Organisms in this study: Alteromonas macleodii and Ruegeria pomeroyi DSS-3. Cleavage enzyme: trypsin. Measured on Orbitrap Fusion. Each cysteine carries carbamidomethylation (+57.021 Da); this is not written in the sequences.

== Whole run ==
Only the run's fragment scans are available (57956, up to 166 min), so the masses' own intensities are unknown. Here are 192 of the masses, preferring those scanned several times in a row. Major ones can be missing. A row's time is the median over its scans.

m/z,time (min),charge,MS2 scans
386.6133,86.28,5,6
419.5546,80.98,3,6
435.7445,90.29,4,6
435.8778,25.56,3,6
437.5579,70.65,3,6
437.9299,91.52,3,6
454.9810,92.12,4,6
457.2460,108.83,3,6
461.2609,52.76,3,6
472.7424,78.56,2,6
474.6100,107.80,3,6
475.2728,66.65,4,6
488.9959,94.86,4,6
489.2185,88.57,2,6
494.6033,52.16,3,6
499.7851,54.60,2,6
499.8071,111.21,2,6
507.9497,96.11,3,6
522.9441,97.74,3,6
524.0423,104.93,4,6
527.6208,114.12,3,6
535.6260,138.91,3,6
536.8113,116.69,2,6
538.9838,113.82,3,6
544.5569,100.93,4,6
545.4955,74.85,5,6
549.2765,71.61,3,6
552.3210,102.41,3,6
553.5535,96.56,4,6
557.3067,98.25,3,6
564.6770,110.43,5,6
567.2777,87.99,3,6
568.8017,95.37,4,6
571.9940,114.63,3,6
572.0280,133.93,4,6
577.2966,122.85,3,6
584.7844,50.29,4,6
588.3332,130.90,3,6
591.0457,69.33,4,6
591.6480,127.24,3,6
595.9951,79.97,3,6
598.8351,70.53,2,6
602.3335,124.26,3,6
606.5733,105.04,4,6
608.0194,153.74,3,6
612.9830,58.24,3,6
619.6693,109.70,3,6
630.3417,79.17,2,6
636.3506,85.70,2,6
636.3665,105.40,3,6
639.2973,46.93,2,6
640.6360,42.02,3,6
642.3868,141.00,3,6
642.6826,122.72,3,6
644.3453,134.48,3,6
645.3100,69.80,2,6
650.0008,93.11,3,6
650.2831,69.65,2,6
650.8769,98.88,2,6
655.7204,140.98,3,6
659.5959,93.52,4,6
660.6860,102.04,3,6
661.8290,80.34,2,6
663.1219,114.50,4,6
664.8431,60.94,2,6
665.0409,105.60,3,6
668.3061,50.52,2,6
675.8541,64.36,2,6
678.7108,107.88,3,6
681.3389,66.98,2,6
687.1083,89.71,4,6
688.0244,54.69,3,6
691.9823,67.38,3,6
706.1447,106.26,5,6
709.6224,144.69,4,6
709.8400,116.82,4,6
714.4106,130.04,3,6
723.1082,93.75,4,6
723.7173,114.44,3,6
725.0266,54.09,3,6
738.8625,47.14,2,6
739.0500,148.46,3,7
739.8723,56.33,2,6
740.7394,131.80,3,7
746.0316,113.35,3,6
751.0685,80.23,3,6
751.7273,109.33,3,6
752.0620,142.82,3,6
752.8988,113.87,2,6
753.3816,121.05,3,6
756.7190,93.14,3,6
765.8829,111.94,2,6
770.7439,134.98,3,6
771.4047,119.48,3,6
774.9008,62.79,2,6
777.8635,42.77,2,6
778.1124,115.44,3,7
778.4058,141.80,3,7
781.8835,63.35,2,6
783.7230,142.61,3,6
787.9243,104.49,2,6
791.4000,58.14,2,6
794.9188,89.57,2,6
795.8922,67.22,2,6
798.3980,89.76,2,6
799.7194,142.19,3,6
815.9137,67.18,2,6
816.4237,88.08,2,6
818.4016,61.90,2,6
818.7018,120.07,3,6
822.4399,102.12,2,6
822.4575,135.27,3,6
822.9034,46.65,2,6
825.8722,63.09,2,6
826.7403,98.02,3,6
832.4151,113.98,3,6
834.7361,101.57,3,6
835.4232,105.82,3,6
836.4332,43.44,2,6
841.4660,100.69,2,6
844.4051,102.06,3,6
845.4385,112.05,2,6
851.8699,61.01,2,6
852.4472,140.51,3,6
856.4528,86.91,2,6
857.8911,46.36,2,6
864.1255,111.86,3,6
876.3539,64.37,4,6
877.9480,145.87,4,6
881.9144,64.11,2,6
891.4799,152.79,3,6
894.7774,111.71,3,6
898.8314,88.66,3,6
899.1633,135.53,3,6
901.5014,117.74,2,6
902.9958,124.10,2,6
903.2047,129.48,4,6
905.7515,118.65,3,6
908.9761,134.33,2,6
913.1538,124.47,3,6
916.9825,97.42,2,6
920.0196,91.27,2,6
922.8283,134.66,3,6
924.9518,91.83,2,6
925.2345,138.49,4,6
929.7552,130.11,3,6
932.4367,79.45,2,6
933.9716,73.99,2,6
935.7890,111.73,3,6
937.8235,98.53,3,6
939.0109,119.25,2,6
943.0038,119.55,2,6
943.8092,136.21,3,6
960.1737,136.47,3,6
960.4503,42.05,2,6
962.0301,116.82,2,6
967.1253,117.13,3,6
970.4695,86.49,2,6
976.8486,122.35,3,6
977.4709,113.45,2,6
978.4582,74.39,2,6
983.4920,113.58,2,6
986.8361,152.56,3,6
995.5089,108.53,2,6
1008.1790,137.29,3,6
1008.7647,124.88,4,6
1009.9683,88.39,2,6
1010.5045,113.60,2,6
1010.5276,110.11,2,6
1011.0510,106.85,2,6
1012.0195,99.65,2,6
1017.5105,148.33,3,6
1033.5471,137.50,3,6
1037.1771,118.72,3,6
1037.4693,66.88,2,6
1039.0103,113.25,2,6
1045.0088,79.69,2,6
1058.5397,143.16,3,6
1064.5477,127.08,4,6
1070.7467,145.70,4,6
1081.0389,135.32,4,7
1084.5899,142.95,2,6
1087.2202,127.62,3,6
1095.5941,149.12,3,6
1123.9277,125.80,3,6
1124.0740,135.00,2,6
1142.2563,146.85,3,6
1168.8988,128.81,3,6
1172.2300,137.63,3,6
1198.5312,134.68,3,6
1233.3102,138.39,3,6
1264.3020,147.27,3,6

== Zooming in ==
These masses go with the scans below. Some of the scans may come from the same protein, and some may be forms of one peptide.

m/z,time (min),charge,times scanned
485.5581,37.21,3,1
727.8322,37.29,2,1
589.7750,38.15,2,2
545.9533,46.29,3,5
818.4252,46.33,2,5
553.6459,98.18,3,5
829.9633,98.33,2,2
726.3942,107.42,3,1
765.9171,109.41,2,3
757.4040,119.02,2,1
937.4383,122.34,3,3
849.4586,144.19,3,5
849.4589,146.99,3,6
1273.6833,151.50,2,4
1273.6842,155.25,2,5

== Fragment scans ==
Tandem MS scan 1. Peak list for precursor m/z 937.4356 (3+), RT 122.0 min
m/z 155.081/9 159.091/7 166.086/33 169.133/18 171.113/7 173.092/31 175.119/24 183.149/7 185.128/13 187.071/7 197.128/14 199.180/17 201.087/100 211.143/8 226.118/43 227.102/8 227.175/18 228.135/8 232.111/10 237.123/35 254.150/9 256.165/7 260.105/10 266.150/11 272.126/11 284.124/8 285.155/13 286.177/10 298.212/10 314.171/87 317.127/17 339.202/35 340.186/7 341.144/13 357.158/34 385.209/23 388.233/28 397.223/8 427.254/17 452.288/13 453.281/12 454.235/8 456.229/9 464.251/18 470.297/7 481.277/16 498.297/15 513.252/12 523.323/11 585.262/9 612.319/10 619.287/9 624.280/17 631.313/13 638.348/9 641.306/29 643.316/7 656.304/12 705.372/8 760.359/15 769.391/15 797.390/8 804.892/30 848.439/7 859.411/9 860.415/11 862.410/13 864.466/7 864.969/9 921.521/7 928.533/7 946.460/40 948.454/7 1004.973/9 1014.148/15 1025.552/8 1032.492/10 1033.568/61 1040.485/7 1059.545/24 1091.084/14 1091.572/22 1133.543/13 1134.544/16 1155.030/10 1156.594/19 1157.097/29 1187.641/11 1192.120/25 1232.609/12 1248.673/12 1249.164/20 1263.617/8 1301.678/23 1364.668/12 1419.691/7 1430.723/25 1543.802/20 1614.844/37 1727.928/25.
Best hit: LGNPVCPEGYSLSATETGEPVCVGVAF
Confidence: 0.90
Ions assigned:
166.086 → y1
171.113 → b2
237.123 → y2
285.155 → b3
453.281 → a5
464.251 → b5-NH3
481.277 → b5
624.280 → b6-NH3
641.306 → b6
848.439 → y8
Another precursor seems to contribute: AEILAMDPQIIALENKISVEQDAAAR [z=3] - y1 175.119, b2 201.087, b3 314.171, y4 388.233, b4 427.254, y6 631.313, y7 760.359, y9 946.460, y10 1059.545, y11 1187.641, y12 1301.678, y13 1430.723, y14 1543.802, y15 1614.844, y16 1727.928

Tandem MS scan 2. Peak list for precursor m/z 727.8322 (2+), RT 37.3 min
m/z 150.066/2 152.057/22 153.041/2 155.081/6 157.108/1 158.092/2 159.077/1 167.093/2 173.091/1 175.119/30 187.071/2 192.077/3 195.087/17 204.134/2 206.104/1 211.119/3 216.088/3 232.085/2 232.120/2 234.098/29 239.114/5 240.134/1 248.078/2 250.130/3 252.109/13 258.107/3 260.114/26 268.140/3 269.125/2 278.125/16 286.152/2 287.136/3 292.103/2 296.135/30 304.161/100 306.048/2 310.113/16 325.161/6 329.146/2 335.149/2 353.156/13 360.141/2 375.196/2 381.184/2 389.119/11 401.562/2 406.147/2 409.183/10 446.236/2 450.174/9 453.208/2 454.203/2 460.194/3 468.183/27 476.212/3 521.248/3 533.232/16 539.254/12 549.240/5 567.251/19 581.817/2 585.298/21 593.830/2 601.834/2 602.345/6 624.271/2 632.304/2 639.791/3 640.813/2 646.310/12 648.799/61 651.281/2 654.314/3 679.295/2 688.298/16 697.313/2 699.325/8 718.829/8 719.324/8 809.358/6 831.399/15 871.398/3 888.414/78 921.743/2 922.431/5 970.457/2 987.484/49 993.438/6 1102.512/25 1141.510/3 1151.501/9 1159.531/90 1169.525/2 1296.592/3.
Best hit: GTHGDVGGQLGGDER
Confidence: 0.99
Ions assigned:
157.108 → y1-H2O
158.092 → y1-NH3
159.077 → b2
167.093 → internal HG-CO
175.119 → y1
195.087 → internal HG
211.119 → internal TH-CO
239.114 → internal TH
268.140 → a3
278.125 → b3-H2O
286.152 → y2-H2O
287.136 → y2-NH3
296.135 → b3
304.161 → y2
310.113 → internal HGD
325.161 → a4
329.146 → internal GDVG
335.149 → b4-H2O
353.156 → b4
409.183 → internal HGDV
450.174 → b5-H2O
453.208 → b10-NH3 2+
468.183 → b5
476.212 → y4
533.232 → y5
539.254 → a6
549.240 → b6-H2O
567.251 → b6
624.271 → b7
639.791 → y13-H2O 2+
646.310 → y6
648.799 → y13 2+
699.325 → y14 2+
718.829 → prec-H2O 2+
719.324 → prec-NH3 2+
809.358 → b9
831.399 → y8
871.398 → y9-NH3
888.414 → y9
922.431 → b10
970.457 → y10-NH3
987.484 → y10
1102.512 → y11
1141.510 → y12-H2O
1151.501 → b13
1159.531 → y12
1296.592 → y13

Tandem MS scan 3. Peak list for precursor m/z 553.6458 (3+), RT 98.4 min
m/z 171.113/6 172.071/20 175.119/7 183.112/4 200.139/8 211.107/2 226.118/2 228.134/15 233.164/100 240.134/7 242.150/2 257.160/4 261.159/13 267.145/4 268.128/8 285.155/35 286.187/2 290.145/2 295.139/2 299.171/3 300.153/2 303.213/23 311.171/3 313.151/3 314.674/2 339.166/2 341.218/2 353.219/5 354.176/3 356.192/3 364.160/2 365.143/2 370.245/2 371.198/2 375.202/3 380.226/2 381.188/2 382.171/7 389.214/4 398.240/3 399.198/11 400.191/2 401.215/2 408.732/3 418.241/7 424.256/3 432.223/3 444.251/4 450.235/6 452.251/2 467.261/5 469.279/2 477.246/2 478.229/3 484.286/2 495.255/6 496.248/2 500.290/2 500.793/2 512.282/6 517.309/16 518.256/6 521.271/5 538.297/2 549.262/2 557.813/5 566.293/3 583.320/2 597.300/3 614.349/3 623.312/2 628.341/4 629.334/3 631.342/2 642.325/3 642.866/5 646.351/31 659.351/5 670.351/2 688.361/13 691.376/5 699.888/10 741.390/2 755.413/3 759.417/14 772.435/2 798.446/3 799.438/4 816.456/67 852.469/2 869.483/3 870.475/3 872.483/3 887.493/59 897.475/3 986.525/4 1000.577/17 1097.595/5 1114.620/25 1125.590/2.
Best hit: FINGLNLAGIEVDRK
Confidence: 0.99
Ions assigned:
171.113 → internal GL
172.071 → internal NG
200.139 → internal IN-CO
228.134 → internal IN
233.164 → a2
242.150 → internal LAG
261.159 → b2
285.155 → internal ING
286.187 → y2-NH3
299.171 → internal NLA
300.153 → internal GIE
303.213 → y2
314.674 → y5-H2O 2+
341.218 → internal LNL
356.192 → internal NLAG
375.202 → b3
398.240 → internal INGL
399.198 → internal NGLN
401.215 → y3-NH3
408.732 → y7 2+
418.241 → y3
432.223 → b4
444.251 → y8 2+
500.793 → y9 2+
517.309 → y4
557.813 → y10 2+
614.349 → y11 2+
628.341 → y5-H2O
642.325 → b6-NH3
642.866 → y12 2+
646.351 → y5
659.351 → b6
691.376 → y13-NH3 2+
699.888 → y13 2+
755.413 → b7-NH3
772.435 → b7
798.446 → y7-H2O
799.438 → y7-NH3
816.456 → y7
869.483 → y8-H2O
870.475 → y8-NH3
887.493 → y8
1000.577 → y9
1097.595 → y10-NH3
1114.620 → y10
1125.590 → b11-NH3

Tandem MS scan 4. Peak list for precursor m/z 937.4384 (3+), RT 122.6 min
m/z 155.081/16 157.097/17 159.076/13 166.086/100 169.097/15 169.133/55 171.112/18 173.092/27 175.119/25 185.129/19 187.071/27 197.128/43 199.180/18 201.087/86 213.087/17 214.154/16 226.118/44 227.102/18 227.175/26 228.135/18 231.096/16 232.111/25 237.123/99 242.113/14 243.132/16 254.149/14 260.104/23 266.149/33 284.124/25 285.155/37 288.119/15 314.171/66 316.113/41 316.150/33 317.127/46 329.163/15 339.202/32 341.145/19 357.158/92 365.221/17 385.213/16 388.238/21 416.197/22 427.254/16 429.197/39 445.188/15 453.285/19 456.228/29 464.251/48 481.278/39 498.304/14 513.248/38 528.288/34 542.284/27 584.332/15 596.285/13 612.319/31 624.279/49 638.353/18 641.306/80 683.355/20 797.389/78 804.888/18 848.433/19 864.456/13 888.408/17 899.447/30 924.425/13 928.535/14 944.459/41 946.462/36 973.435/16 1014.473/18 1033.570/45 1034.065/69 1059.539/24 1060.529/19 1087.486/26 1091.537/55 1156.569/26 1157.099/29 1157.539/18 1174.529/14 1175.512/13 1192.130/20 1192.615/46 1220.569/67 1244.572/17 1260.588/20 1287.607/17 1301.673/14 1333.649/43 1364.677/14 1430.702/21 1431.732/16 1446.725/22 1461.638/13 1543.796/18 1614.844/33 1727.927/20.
Same precursor as scan 1. Shared peaks include that scan's b2, b3, b5, b6, y1, y2 and y8.
Best hit: LGNPVCPEGYSLSATETGEPVCVGVAF
Confidence: 0.90
Ions assigned:
166.086 → y1
171.112 → b2
237.123 → y2
285.155 → b3
453.285 → a5
464.251 → b5-NH3
481.278 → b5
624.279 → b6-NH3
641.306 → b6
848.433 → y8
924.425 → b9
1087.486 → b10
1174.529 → b11
1287.607 → b12
Another precursor seems to contribute: AEILAMDPQIIALENKISVEQDAAAR [z=3] - y1 175.119, b2 201.087, b3 314.171, b4 427.254, y9 946.462, y10 1059.539, y12 1301.673, y15 1614.844, y16 1727.927

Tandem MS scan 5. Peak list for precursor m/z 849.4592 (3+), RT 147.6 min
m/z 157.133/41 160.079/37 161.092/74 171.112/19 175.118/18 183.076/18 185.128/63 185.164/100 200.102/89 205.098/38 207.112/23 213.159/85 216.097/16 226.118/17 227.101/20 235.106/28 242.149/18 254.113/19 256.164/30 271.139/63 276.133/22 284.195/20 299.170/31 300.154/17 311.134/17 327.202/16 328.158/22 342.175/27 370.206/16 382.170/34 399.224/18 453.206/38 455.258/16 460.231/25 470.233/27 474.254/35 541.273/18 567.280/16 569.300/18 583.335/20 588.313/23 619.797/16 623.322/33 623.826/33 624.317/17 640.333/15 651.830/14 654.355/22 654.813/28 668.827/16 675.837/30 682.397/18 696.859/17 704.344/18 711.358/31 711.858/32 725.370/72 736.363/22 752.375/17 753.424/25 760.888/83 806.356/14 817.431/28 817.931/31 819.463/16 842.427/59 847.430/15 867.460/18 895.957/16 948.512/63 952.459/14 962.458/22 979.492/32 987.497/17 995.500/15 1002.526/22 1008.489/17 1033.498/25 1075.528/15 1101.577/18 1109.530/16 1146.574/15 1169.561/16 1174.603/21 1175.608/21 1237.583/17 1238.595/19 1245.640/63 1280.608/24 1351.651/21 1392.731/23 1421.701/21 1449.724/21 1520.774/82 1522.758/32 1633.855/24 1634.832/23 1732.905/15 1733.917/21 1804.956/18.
Best hit: VLADLAVHEPEAFGAIVAQAQAALAA
Confidence: 0.99
Ions assigned:
161.092 → y2
185.164 → a2
213.159 → b2
242.149 → internal GAI
256.164 → y3-H2O
271.139 → internal AQA
276.133 → internal AFG
284.195 → b3
299.170 → internal VAQ
300.154 → internal LAD
327.202 → y4-H2O
328.158 → internal QAQ
342.175 → internal AQAA
370.206 → internal VAQA
399.224 → b4
583.335 → b6
623.322 → b12 2+
623.826 → b12 2+ 13C
696.859 → b13 2+
725.370 → b14 2+
760.888 → b15 2+
817.431 → b16 2+
817.931 → b16 2+ 13C
819.463 → b8
948.512 → b9
1101.577 → b22 2+
1174.603 → b11
1175.608 → b11 13C
1245.640 → b12
1392.731 → b13
1449.724 → b14
1520.774 → b15
1633.855 → b16
1732.905 → b17
1733.917 → b17 13C

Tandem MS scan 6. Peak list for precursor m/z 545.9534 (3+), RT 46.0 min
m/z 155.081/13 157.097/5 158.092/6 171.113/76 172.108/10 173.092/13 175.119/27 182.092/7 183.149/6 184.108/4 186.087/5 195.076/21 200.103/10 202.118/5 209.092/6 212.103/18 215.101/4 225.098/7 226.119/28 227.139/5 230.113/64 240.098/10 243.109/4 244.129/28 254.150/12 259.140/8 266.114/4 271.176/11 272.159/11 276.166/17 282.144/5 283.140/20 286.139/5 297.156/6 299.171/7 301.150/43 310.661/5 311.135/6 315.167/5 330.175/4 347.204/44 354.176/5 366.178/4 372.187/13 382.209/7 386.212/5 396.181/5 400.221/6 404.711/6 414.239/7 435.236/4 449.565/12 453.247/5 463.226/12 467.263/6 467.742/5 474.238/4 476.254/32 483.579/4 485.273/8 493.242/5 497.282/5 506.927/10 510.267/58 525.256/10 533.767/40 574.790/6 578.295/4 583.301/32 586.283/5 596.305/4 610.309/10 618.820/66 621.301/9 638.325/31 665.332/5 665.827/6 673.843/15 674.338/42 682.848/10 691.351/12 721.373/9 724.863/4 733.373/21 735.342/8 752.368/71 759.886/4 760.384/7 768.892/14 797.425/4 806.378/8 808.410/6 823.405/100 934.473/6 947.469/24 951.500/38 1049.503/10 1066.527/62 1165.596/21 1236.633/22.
Best hit: VATQAVDKANQYATR
Confidence: 0.99
Ions assigned:
155.081 → internal AT-H2O
158.092 → y1-NH3
171.113 → b2
172.108 → internal QA-CO
173.092 → internal AT
175.119 → y1
186.087 → internal AN
200.103 → internal QA
202.118 → internal TQ-CO
212.103 → internal TQ-H2O
215.101 → internal VD
230.113 → internal TQ
243.109 → internal NQ
244.129 → internal DK
254.150 → b3-H2O
259.140 → y2-NH3
272.159 → b3
276.166 → y2
283.140 → internal ATQ-H2O
286.139 → internal AVD
299.171 → internal QAV
301.150 → internal ATQ
310.661 → y5-H2O 2+
315.167 → internal DKA
330.175 → y3-NH3
347.204 → y3
372.187 → internal ATQA
382.209 → b4-H2O
400.221 → b4
453.247 → b5-H2O
467.742 → y8-NH3 2+
476.254 → y8 2+
493.242 → y4-NH3
510.267 → y4
525.256 → y9-NH3 2+
533.767 → y9 2+
574.790 → y10-NH3 2+
583.301 → y10 2+
610.309 → y11-NH3 2+
618.820 → y11 2+
621.301 → y5-NH3
638.325 → y5
673.843 → y12-H2O 2+
674.338 → y12-NH3 2+
682.848 → y12 2+
724.863 → y13-NH3 2+
733.373 → y13 2+
735.342 → y6-NH3
752.368 → y6
759.886 → y14-H2O 2+
760.384 → y14-NH3 2+
768.892 → y14 2+
806.378 → y7-NH3
823.405 → y7
934.473 → y8-NH3
951.500 → y8
1049.503 → y9-NH3
1066.527 → y9
1165.596 → y10
1236.633 → y11

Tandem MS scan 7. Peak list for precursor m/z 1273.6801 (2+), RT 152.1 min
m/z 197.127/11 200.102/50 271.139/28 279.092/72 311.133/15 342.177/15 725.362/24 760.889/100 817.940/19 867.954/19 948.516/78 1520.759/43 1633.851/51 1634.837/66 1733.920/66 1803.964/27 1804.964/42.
Same neutral mass as scan 5, in a different charge state, but 4 min later. The peaks in common include that scan's b9, b14 2+, b15, b15 2+ and b16.
Best hit: VLADLAVHEPEAFGAIVAQAQAALAA
Confidence: 0.60
Ions assigned:
200.102 → internal AQ
271.139 → internal AQA
342.177 → internal AQAA
725.362 → b14 2+
760.889 → b15 2+
948.516 → b9
1520.759 → b15
1633.851 → b16
1803.964 → b18
1804.964 → b18 13C

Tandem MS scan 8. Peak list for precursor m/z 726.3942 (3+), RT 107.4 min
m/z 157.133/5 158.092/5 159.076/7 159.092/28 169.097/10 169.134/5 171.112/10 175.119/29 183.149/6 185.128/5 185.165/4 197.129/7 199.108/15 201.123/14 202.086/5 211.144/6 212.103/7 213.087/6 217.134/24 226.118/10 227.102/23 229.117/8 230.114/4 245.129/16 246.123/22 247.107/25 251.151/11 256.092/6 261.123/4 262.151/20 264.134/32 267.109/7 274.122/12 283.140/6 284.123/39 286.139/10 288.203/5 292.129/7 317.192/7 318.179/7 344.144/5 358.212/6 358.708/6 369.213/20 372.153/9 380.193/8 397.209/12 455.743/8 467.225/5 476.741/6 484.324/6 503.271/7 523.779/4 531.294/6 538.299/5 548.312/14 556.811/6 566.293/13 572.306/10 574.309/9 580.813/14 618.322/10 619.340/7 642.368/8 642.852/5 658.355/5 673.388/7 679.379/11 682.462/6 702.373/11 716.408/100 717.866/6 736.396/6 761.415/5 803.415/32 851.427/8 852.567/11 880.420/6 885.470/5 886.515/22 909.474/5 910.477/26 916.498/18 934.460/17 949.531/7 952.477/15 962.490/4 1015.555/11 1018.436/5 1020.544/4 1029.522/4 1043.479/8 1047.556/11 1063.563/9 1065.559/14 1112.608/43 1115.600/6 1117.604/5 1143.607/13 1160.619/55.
Best hit: LHESVIGDTLPEGLPAPYLR
Confidence: 0.99
Ions assigned:
158.092 → y1-NH3
175.119 → y1
251.151 → b2
284.123 → internal PEG
286.139 → internal IGD
288.203 → y2
358.708 → y6 2+
380.193 → b3
397.209 → internal LPEG
467.225 → b4
476.741 → b9 2+
531.294 → y4-NH3
538.299 → a5
556.811 → y10 2+
566.293 → b5
679.379 → b6
716.408 → y6
736.396 → b7
851.427 → b8
886.515 → y8
934.460 → b9-H2O
952.477 → b9
1015.555 → y9
1047.556 → b10-H2O
1065.559 → b10
1112.608 → y10

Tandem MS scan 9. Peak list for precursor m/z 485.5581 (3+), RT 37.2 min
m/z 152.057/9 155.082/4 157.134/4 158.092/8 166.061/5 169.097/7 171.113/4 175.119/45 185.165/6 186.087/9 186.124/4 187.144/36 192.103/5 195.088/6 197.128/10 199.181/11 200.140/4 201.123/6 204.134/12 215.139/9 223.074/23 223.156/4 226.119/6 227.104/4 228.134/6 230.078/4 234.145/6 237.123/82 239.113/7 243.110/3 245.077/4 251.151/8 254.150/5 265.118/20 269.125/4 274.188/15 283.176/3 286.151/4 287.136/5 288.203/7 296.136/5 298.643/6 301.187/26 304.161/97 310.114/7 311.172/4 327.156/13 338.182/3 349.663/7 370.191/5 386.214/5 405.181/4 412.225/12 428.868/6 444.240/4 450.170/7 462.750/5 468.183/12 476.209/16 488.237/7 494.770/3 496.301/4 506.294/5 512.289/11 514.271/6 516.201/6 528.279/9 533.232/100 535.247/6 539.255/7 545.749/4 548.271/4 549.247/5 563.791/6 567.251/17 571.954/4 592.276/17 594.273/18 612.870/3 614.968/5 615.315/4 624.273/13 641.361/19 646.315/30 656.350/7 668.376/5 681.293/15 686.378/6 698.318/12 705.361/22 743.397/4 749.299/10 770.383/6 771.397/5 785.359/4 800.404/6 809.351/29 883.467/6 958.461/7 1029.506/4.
The same neutral mass as scan 2, in a different charge state and at about the same time. Recurring here: that scan's b6, b7, b9, y1, y2, y4, y5 and y6.
Best hit: GTHGDVGGQLGGDER
Confidence: 0.99
Ions assigned:
158.092 → y1-NH3
175.119 → y1
228.134 → internal LGG
230.078 → internal GGD
243.110 → internal GGQ
286.151 → y2-H2O
287.136 → y2-NH3
296.136 → b3
304.161 → y2
310.114 → internal HGD
405.181 → b9 2+
450.170 → b5-H2O
468.183 → b5
476.209 → y4
516.201 → y5-NH3
533.232 → y5
539.255 → a6
567.251 → b6
624.273 → b7
646.315 → y6
681.293 → b8
809.351 → b9

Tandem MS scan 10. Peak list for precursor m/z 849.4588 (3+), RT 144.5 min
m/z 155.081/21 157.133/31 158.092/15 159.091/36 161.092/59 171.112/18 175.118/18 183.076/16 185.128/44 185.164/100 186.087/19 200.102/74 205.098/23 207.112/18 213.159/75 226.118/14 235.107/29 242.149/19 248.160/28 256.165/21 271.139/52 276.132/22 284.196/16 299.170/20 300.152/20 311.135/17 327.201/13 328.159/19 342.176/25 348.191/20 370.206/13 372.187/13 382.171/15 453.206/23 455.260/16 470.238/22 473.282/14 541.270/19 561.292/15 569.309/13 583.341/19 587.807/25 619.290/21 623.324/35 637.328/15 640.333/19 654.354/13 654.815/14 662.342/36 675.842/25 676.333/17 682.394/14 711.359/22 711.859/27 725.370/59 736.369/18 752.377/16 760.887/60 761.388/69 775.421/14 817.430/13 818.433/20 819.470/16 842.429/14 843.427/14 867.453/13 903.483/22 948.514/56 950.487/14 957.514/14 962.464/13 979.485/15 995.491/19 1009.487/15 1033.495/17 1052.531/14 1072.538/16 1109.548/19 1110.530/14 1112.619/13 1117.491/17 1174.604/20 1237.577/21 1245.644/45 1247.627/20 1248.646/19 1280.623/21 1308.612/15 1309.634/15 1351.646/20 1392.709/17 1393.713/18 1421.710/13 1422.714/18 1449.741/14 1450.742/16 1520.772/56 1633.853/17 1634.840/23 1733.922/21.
Same precursor as scan 5, but 3 min earlier. Recurring here: that scan's b13, b14, b14 2+, b15, b15 2+, b16, b16 2+ and y2.
Best hit: VLADLAVHEPEAFGAIVAQAQAALAA
Confidence: 0.90
Ions assigned:
161.092 → y2
185.164 → a2
213.159 → b2
242.149 → internal GAI
256.165 → y3-H2O
271.139 → internal AQA
276.132 → internal AFG
284.196 → b3
299.170 → internal VAQ
300.152 → internal LAD
327.201 → y4-H2O
328.159 → internal QAQ
342.176 → internal AQAA
370.206 → internal VAQA
583.341 → b6
587.807 → b11 2+
623.324 → b12 2+
725.370 → b14 2+
760.887 → b15 2+
761.388 → b15 2+ 13C
817.430 → b16 2+
819.470 → b8
948.514 → b9
957.514 → b19-H2O 2+
1174.604 → b11
1245.644 → b12
1392.709 → b13
1393.713 → b13 13C
1449.741 → b14
1450.742 → b14 13C
1520.772 → b15
1633.853 → b16

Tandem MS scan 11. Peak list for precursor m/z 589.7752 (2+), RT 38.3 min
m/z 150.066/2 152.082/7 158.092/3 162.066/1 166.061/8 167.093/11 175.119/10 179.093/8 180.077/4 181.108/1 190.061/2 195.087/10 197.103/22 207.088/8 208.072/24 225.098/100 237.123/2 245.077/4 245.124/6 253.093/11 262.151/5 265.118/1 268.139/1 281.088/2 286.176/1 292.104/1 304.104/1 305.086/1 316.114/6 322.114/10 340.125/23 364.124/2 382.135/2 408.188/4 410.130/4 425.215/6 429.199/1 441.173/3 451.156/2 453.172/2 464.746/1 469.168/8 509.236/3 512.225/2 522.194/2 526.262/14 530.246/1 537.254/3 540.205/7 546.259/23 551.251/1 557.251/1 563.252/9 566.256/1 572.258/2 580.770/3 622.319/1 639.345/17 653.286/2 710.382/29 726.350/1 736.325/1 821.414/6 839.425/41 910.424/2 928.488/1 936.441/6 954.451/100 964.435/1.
Best hit: SHDEALTYSR
Confidence: 0.99
Ions assigned:
158.092 → y1-NH3
175.119 → y1
197.103 → a2
207.088 → b2-H2O
225.098 → b2
237.123 → internal TY-CO
245.077 → internal DE
245.124 → y2-NH3
253.093 → internal HD
262.151 → y2
265.118 → internal TY
286.176 → internal ALT
316.114 → internal DEA
322.114 → b3-H2O
340.125 → b3
364.124 → internal HDE-H2O
382.135 → internal HDE
408.188 → y3-NH3
425.215 → y3
429.199 → internal DEAL
441.173 → a4
451.156 → b4-H2O
453.172 → internal HDEA
469.168 → b4
509.236 → y4-NH3
522.194 → b5-H2O
526.262 → y4
537.254 → y9-H2O 2+
540.205 → b5
546.259 → y9 2+
580.770 → prec-H2O 2+
622.319 → y5-NH3
639.345 → y5
653.286 → b6
710.382 → y6
736.325 → b7-H2O
821.414 → y7-H2O
839.425 → y7
936.441 → y8-H2O
954.451 → y8

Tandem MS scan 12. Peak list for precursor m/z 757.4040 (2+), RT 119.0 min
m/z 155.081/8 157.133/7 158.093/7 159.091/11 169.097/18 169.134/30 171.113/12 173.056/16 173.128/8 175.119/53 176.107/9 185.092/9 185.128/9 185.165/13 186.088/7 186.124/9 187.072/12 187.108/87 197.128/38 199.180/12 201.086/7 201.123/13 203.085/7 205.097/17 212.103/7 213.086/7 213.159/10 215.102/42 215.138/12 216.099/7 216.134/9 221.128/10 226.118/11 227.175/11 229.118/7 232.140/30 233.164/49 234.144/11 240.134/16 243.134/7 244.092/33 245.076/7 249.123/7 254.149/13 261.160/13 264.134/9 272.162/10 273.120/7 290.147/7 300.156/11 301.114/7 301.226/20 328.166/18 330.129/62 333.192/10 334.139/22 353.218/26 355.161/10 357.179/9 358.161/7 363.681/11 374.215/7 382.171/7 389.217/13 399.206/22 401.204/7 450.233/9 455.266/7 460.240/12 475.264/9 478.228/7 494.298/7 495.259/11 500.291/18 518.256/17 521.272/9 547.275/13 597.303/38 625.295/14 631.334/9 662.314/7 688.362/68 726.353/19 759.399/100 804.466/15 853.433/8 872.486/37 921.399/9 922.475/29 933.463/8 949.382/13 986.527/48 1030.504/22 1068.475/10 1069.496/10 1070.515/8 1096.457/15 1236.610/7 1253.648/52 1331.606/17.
Best hit: FIN(-nh3)GLNLAGIEVDR
Confidence: 0.70
Ions assigned:
158.093 → y1-NH3
175.119 → y1
233.164 → a2
261.160 → b2
273.120 → y2-NH3
290.147 → y2
300.156 → internal GIE
382.171 → internal N(-nh3)GLN
389.217 → y3
518.256 → y4
625.295 → b6-NH3
688.362 → y6
759.399 → y7
872.486 → y8
986.527 → y9
1253.648 → y12

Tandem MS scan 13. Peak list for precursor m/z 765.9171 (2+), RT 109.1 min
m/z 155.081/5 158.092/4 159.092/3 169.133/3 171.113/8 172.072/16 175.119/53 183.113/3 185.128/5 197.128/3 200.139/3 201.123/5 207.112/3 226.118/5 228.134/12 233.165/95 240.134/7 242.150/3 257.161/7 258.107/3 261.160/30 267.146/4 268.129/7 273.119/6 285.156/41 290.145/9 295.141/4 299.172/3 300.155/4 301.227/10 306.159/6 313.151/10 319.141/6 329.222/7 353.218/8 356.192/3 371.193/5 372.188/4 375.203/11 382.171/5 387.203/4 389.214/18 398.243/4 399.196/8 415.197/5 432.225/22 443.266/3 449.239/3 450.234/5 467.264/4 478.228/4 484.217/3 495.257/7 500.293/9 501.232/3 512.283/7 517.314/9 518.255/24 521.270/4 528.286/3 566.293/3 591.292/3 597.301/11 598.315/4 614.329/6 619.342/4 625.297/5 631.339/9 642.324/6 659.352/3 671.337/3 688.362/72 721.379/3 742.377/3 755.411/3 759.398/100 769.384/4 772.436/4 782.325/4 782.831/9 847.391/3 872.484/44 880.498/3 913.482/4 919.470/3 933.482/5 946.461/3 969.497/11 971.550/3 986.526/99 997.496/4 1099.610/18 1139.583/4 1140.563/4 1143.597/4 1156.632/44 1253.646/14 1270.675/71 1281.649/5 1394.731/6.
Compared with scan 3, the neutral mass is about 128.10 Da lighter. The peaks in common include that scan's b2, b3, b4, b6 and b7. Shifted by that mass: scan 3's y2 to 175.119 (y1 here), y3 to 290.145 (y2 here), y4 to 389.214 (y3 here), y5 to 518.255 (y4 here), y7 to 688.362 (y6 here).
Best hit: FINGLNLAGIEVDR
Confidence: 0.99
Ions assigned:
158.092 → y1-NH3
171.113 → internal GL
172.072 → internal NG
175.119 → y1
185.128 → internal LA
200.139 → internal IN-CO
228.134 → internal IN
233.165 → a2
242.150 → internal LAG
261.160 → b2
273.119 → y2-NH3
285.156 → internal ING
290.145 → y2
299.172 → internal NLA
300.155 → internal GIE
356.192 → internal NLAG
371.193 → internal AGIE
372.188 → y3-NH3
375.203 → b3
389.214 → y3
399.196 → internal NGLN
415.197 → b4-NH3
432.225 → b4
501.232 → y4-NH3
518.255 → y4
528.286 → b5-NH3
631.339 → y5
642.324 → b6-NH3
659.352 → b6
671.337 → y6-NH3
688.362 → y6
742.377 → y7-NH3
755.411 → b7-NH3
759.398 → y7
772.436 → b7
872.484 → y8
969.497 → y9-NH3
986.526 → y9
1099.610 → y10
1156.632 → y11
1253.646 → y12-NH3
1270.675 → y12

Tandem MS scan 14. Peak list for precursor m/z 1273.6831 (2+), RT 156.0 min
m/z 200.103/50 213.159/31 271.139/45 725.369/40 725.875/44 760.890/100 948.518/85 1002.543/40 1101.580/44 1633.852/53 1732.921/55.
The same neutral mass as scan 10, in a different charge state, but 12 min later. The peaks in common include scan 10's b2, b9, b14 2+, b15 2+ and b16.
Best hit: VLADLAVHEPEAFGAIVAQAQAALAA
Confidence: 0.90
Ions assigned:
200.103 → internal AQ
213.159 → b2
271.139 → internal AQA
725.369 → b14 2+
725.875 → b14 2+ 13C
760.890 → b15 2+
948.518 → b9
1101.580 → b22 2+
1633.852 → b16
1732.921 → b17

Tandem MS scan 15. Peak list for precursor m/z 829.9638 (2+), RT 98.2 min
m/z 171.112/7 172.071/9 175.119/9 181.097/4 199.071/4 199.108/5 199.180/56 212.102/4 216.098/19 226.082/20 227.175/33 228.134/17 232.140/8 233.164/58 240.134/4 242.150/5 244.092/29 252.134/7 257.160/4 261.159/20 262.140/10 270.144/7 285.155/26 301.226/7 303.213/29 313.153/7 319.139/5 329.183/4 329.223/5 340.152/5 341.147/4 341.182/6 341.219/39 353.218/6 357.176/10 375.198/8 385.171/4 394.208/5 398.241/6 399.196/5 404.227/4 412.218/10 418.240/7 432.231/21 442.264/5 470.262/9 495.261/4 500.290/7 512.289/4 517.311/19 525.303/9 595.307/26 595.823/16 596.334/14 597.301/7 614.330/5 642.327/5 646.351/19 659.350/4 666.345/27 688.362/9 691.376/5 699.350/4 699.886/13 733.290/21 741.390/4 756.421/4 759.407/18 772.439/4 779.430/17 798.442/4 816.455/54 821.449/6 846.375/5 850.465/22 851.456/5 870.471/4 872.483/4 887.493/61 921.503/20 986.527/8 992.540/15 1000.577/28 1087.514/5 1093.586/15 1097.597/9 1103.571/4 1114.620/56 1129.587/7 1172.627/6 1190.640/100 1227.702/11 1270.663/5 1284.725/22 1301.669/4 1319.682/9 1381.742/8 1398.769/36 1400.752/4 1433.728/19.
The same neutral mass as scan 3, in a different charge state and at about the same time. Shared peaks include that scan's y3, y4, y5, y7, y8, y9, y10 and y13 2+.
Best hit: FINGLNLAGIEVDRK
Confidence: 0.99
Ions assigned:
233.164 → a2
242.150 → internal LAG
261.159 → b2
285.155 → internal ING
303.213 → y2
341.219 → internal LNL
375.198 → b3
398.241 → internal INGL
399.196 → internal NGLN
418.240 → y3
517.311 → y4
642.327 → b6-NH3
646.351 → y5
659.350 → b6
691.376 → y13-NH3 2+
699.886 → y13 2+
772.439 → b7
798.442 → y7-H2O
816.455 → y7
821.449 → prec-NH3 2+
870.471 → y8-NH3
887.493 → y8
1000.577 → y9
1097.597 → y10-NH3
1114.620 → y10
1227.702 → y11
1284.725 → y12
1381.742 → y13-NH3
1398.769 → y13

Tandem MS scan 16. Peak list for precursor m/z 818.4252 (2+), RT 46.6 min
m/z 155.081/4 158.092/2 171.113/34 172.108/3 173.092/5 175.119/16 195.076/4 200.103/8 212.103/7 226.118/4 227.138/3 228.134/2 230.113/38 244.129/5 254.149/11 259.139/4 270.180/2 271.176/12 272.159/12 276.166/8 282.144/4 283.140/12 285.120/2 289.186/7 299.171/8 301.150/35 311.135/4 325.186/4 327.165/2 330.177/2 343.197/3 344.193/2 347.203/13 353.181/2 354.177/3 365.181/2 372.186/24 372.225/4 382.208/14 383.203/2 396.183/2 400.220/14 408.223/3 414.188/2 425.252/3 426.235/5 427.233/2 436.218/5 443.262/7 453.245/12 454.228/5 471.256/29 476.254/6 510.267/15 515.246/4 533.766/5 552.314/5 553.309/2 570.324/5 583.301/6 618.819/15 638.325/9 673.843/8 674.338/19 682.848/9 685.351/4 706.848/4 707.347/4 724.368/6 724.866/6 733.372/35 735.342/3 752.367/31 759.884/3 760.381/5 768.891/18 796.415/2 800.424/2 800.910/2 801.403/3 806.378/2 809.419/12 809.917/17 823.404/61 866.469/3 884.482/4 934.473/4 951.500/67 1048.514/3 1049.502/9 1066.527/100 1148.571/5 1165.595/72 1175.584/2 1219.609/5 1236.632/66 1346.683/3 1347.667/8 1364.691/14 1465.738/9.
Same neutral mass as scan 6, in a different charge state. The peaks in common include scan 6's y9 2+, y10, y10 2+, y11, y11 2+, y12 2+, y13 2+ and y14 2+.
Best hit: VATQAVDKANQYATR
Confidence: 0.99
Ions assigned:
155.081 → internal AT-H2O
158.092 → y1-NH3
171.113 → b2
172.108 → internal QA-CO
173.092 → internal AT
175.119 → y1
200.103 → internal QA
212.103 → internal TQ-H2O
230.113 → internal TQ
244.129 → internal DK
254.149 → b3-H2O
259.139 → y2-NH3
272.159 → b3
276.166 → y2
283.140 → internal ATQ-H2O
299.171 → internal QAV
301.150 → internal ATQ
330.177 → y3-NH3
343.197 → internal VDK
347.203 → y3
372.186 → internal ATQA
372.225 → a4
382.208 → b4-H2O
400.220 → b4
443.262 → a5
453.245 → b5-H2O
454.228 → b5-NH3
471.256 → b5
476.254 → y8 2+
510.267 → y4
533.766 → y9 2+
552.314 → b6-H2O
570.324 → b6
583.301 → y10 2+
618.819 → y11 2+
638.325 → y5
673.843 → y12-H2O 2+
674.338 → y12-NH3 2+
682.848 → y12 2+
685.351 → b7
724.368 → y13-H2O 2+
724.866 → y13-NH3 2+
733.372 → y13 2+
735.342 → y6-NH3
752.367 → y6
759.884 → y14-H2O 2+
760.381 → y14-NH3 2+
768.891 → y14 2+
796.415 → b8-NH3
806.378 → y7-NH3
809.419 → prec-H2O 2+
809.917 → prec-NH3 2+
823.404 → y7
866.469 → b9-H2O
884.482 → b9
934.473 → y8-NH3
951.500 → y8
1048.514 → y9-H2O
1049.502 → y9-NH3
1066.527 → y9
1148.571 → y10-NH3
1165.595 → y10
1219.609 → y11-NH3
1236.632 → y11
1346.683 → y12-H2O
1347.667 → y12-NH3
1364.691 → y12
1465.738 → y13

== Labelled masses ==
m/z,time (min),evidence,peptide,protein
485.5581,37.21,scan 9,GTHGDVGGQLGGDER,T6SS Phospholipase effector Tle1-like catalytic domain-containing protein (Q5LP34)
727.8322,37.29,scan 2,GTHGDVGGQLGGDER,T6SS Phospholipase effector Tle1-like catalytic domain-containing protein (Q5LP34)
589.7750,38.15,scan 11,SHDEALTYSR,rplT
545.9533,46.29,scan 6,VATQAVDKANQYATR,rplT
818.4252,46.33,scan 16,VATQAVDKANQYATR,rplT
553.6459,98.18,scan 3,FINGLNLAGIEVDRK,rplT
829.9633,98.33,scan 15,FINGLNLAGIEVDRK,rplT
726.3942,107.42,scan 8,LHESVIGDTLPEGLPAPYLR,T6SS Phospholipase effector Tle1-like catalytic domain-containing protein (Q5LP34)
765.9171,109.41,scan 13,FINGLNLAGIEVDR,rplT
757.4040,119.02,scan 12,FIN(-nh3)GLNLAGIEVDR (uncertain),"rplT, if the peptide is right"
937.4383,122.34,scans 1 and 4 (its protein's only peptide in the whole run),LGNPVCPEGYSLSATETGEPVCVGVAF,Uncharacterized protein (Q5LQH4) (rests on one peptide)
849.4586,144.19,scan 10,VLADLAVHEPEAFGAIVAQAQAALAA,rplT
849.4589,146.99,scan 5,VLADLAVHEPEAFGAIVAQAQAALAA,rplT
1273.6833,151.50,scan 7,VLADLAVHEPEAFGAIVAQAQAALAA (uncertain),"rplT, if the peptide is right"
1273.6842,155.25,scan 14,VLADLAVHEPEAFGAIVAQAQAALAA,rplT

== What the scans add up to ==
- Scans 2, 8 and 9: 2 peptides of T6SS Phospholipase effector Tle1-like catalytic domain-containing protein (SPO3018, Q5LP34). These scans cover residues 255-269 and 335-354 of its 359 residues.
- Scans 3, 5, 6, 10, 11, 13, 14, 15 and 16: 5 peptides of Large ribosomal subunit protein bL20 (rplT, Q5LMG5). These scans cover residues 34-48 and 71-121 of its 121 residues. Scans 7 and 12 may belong here too.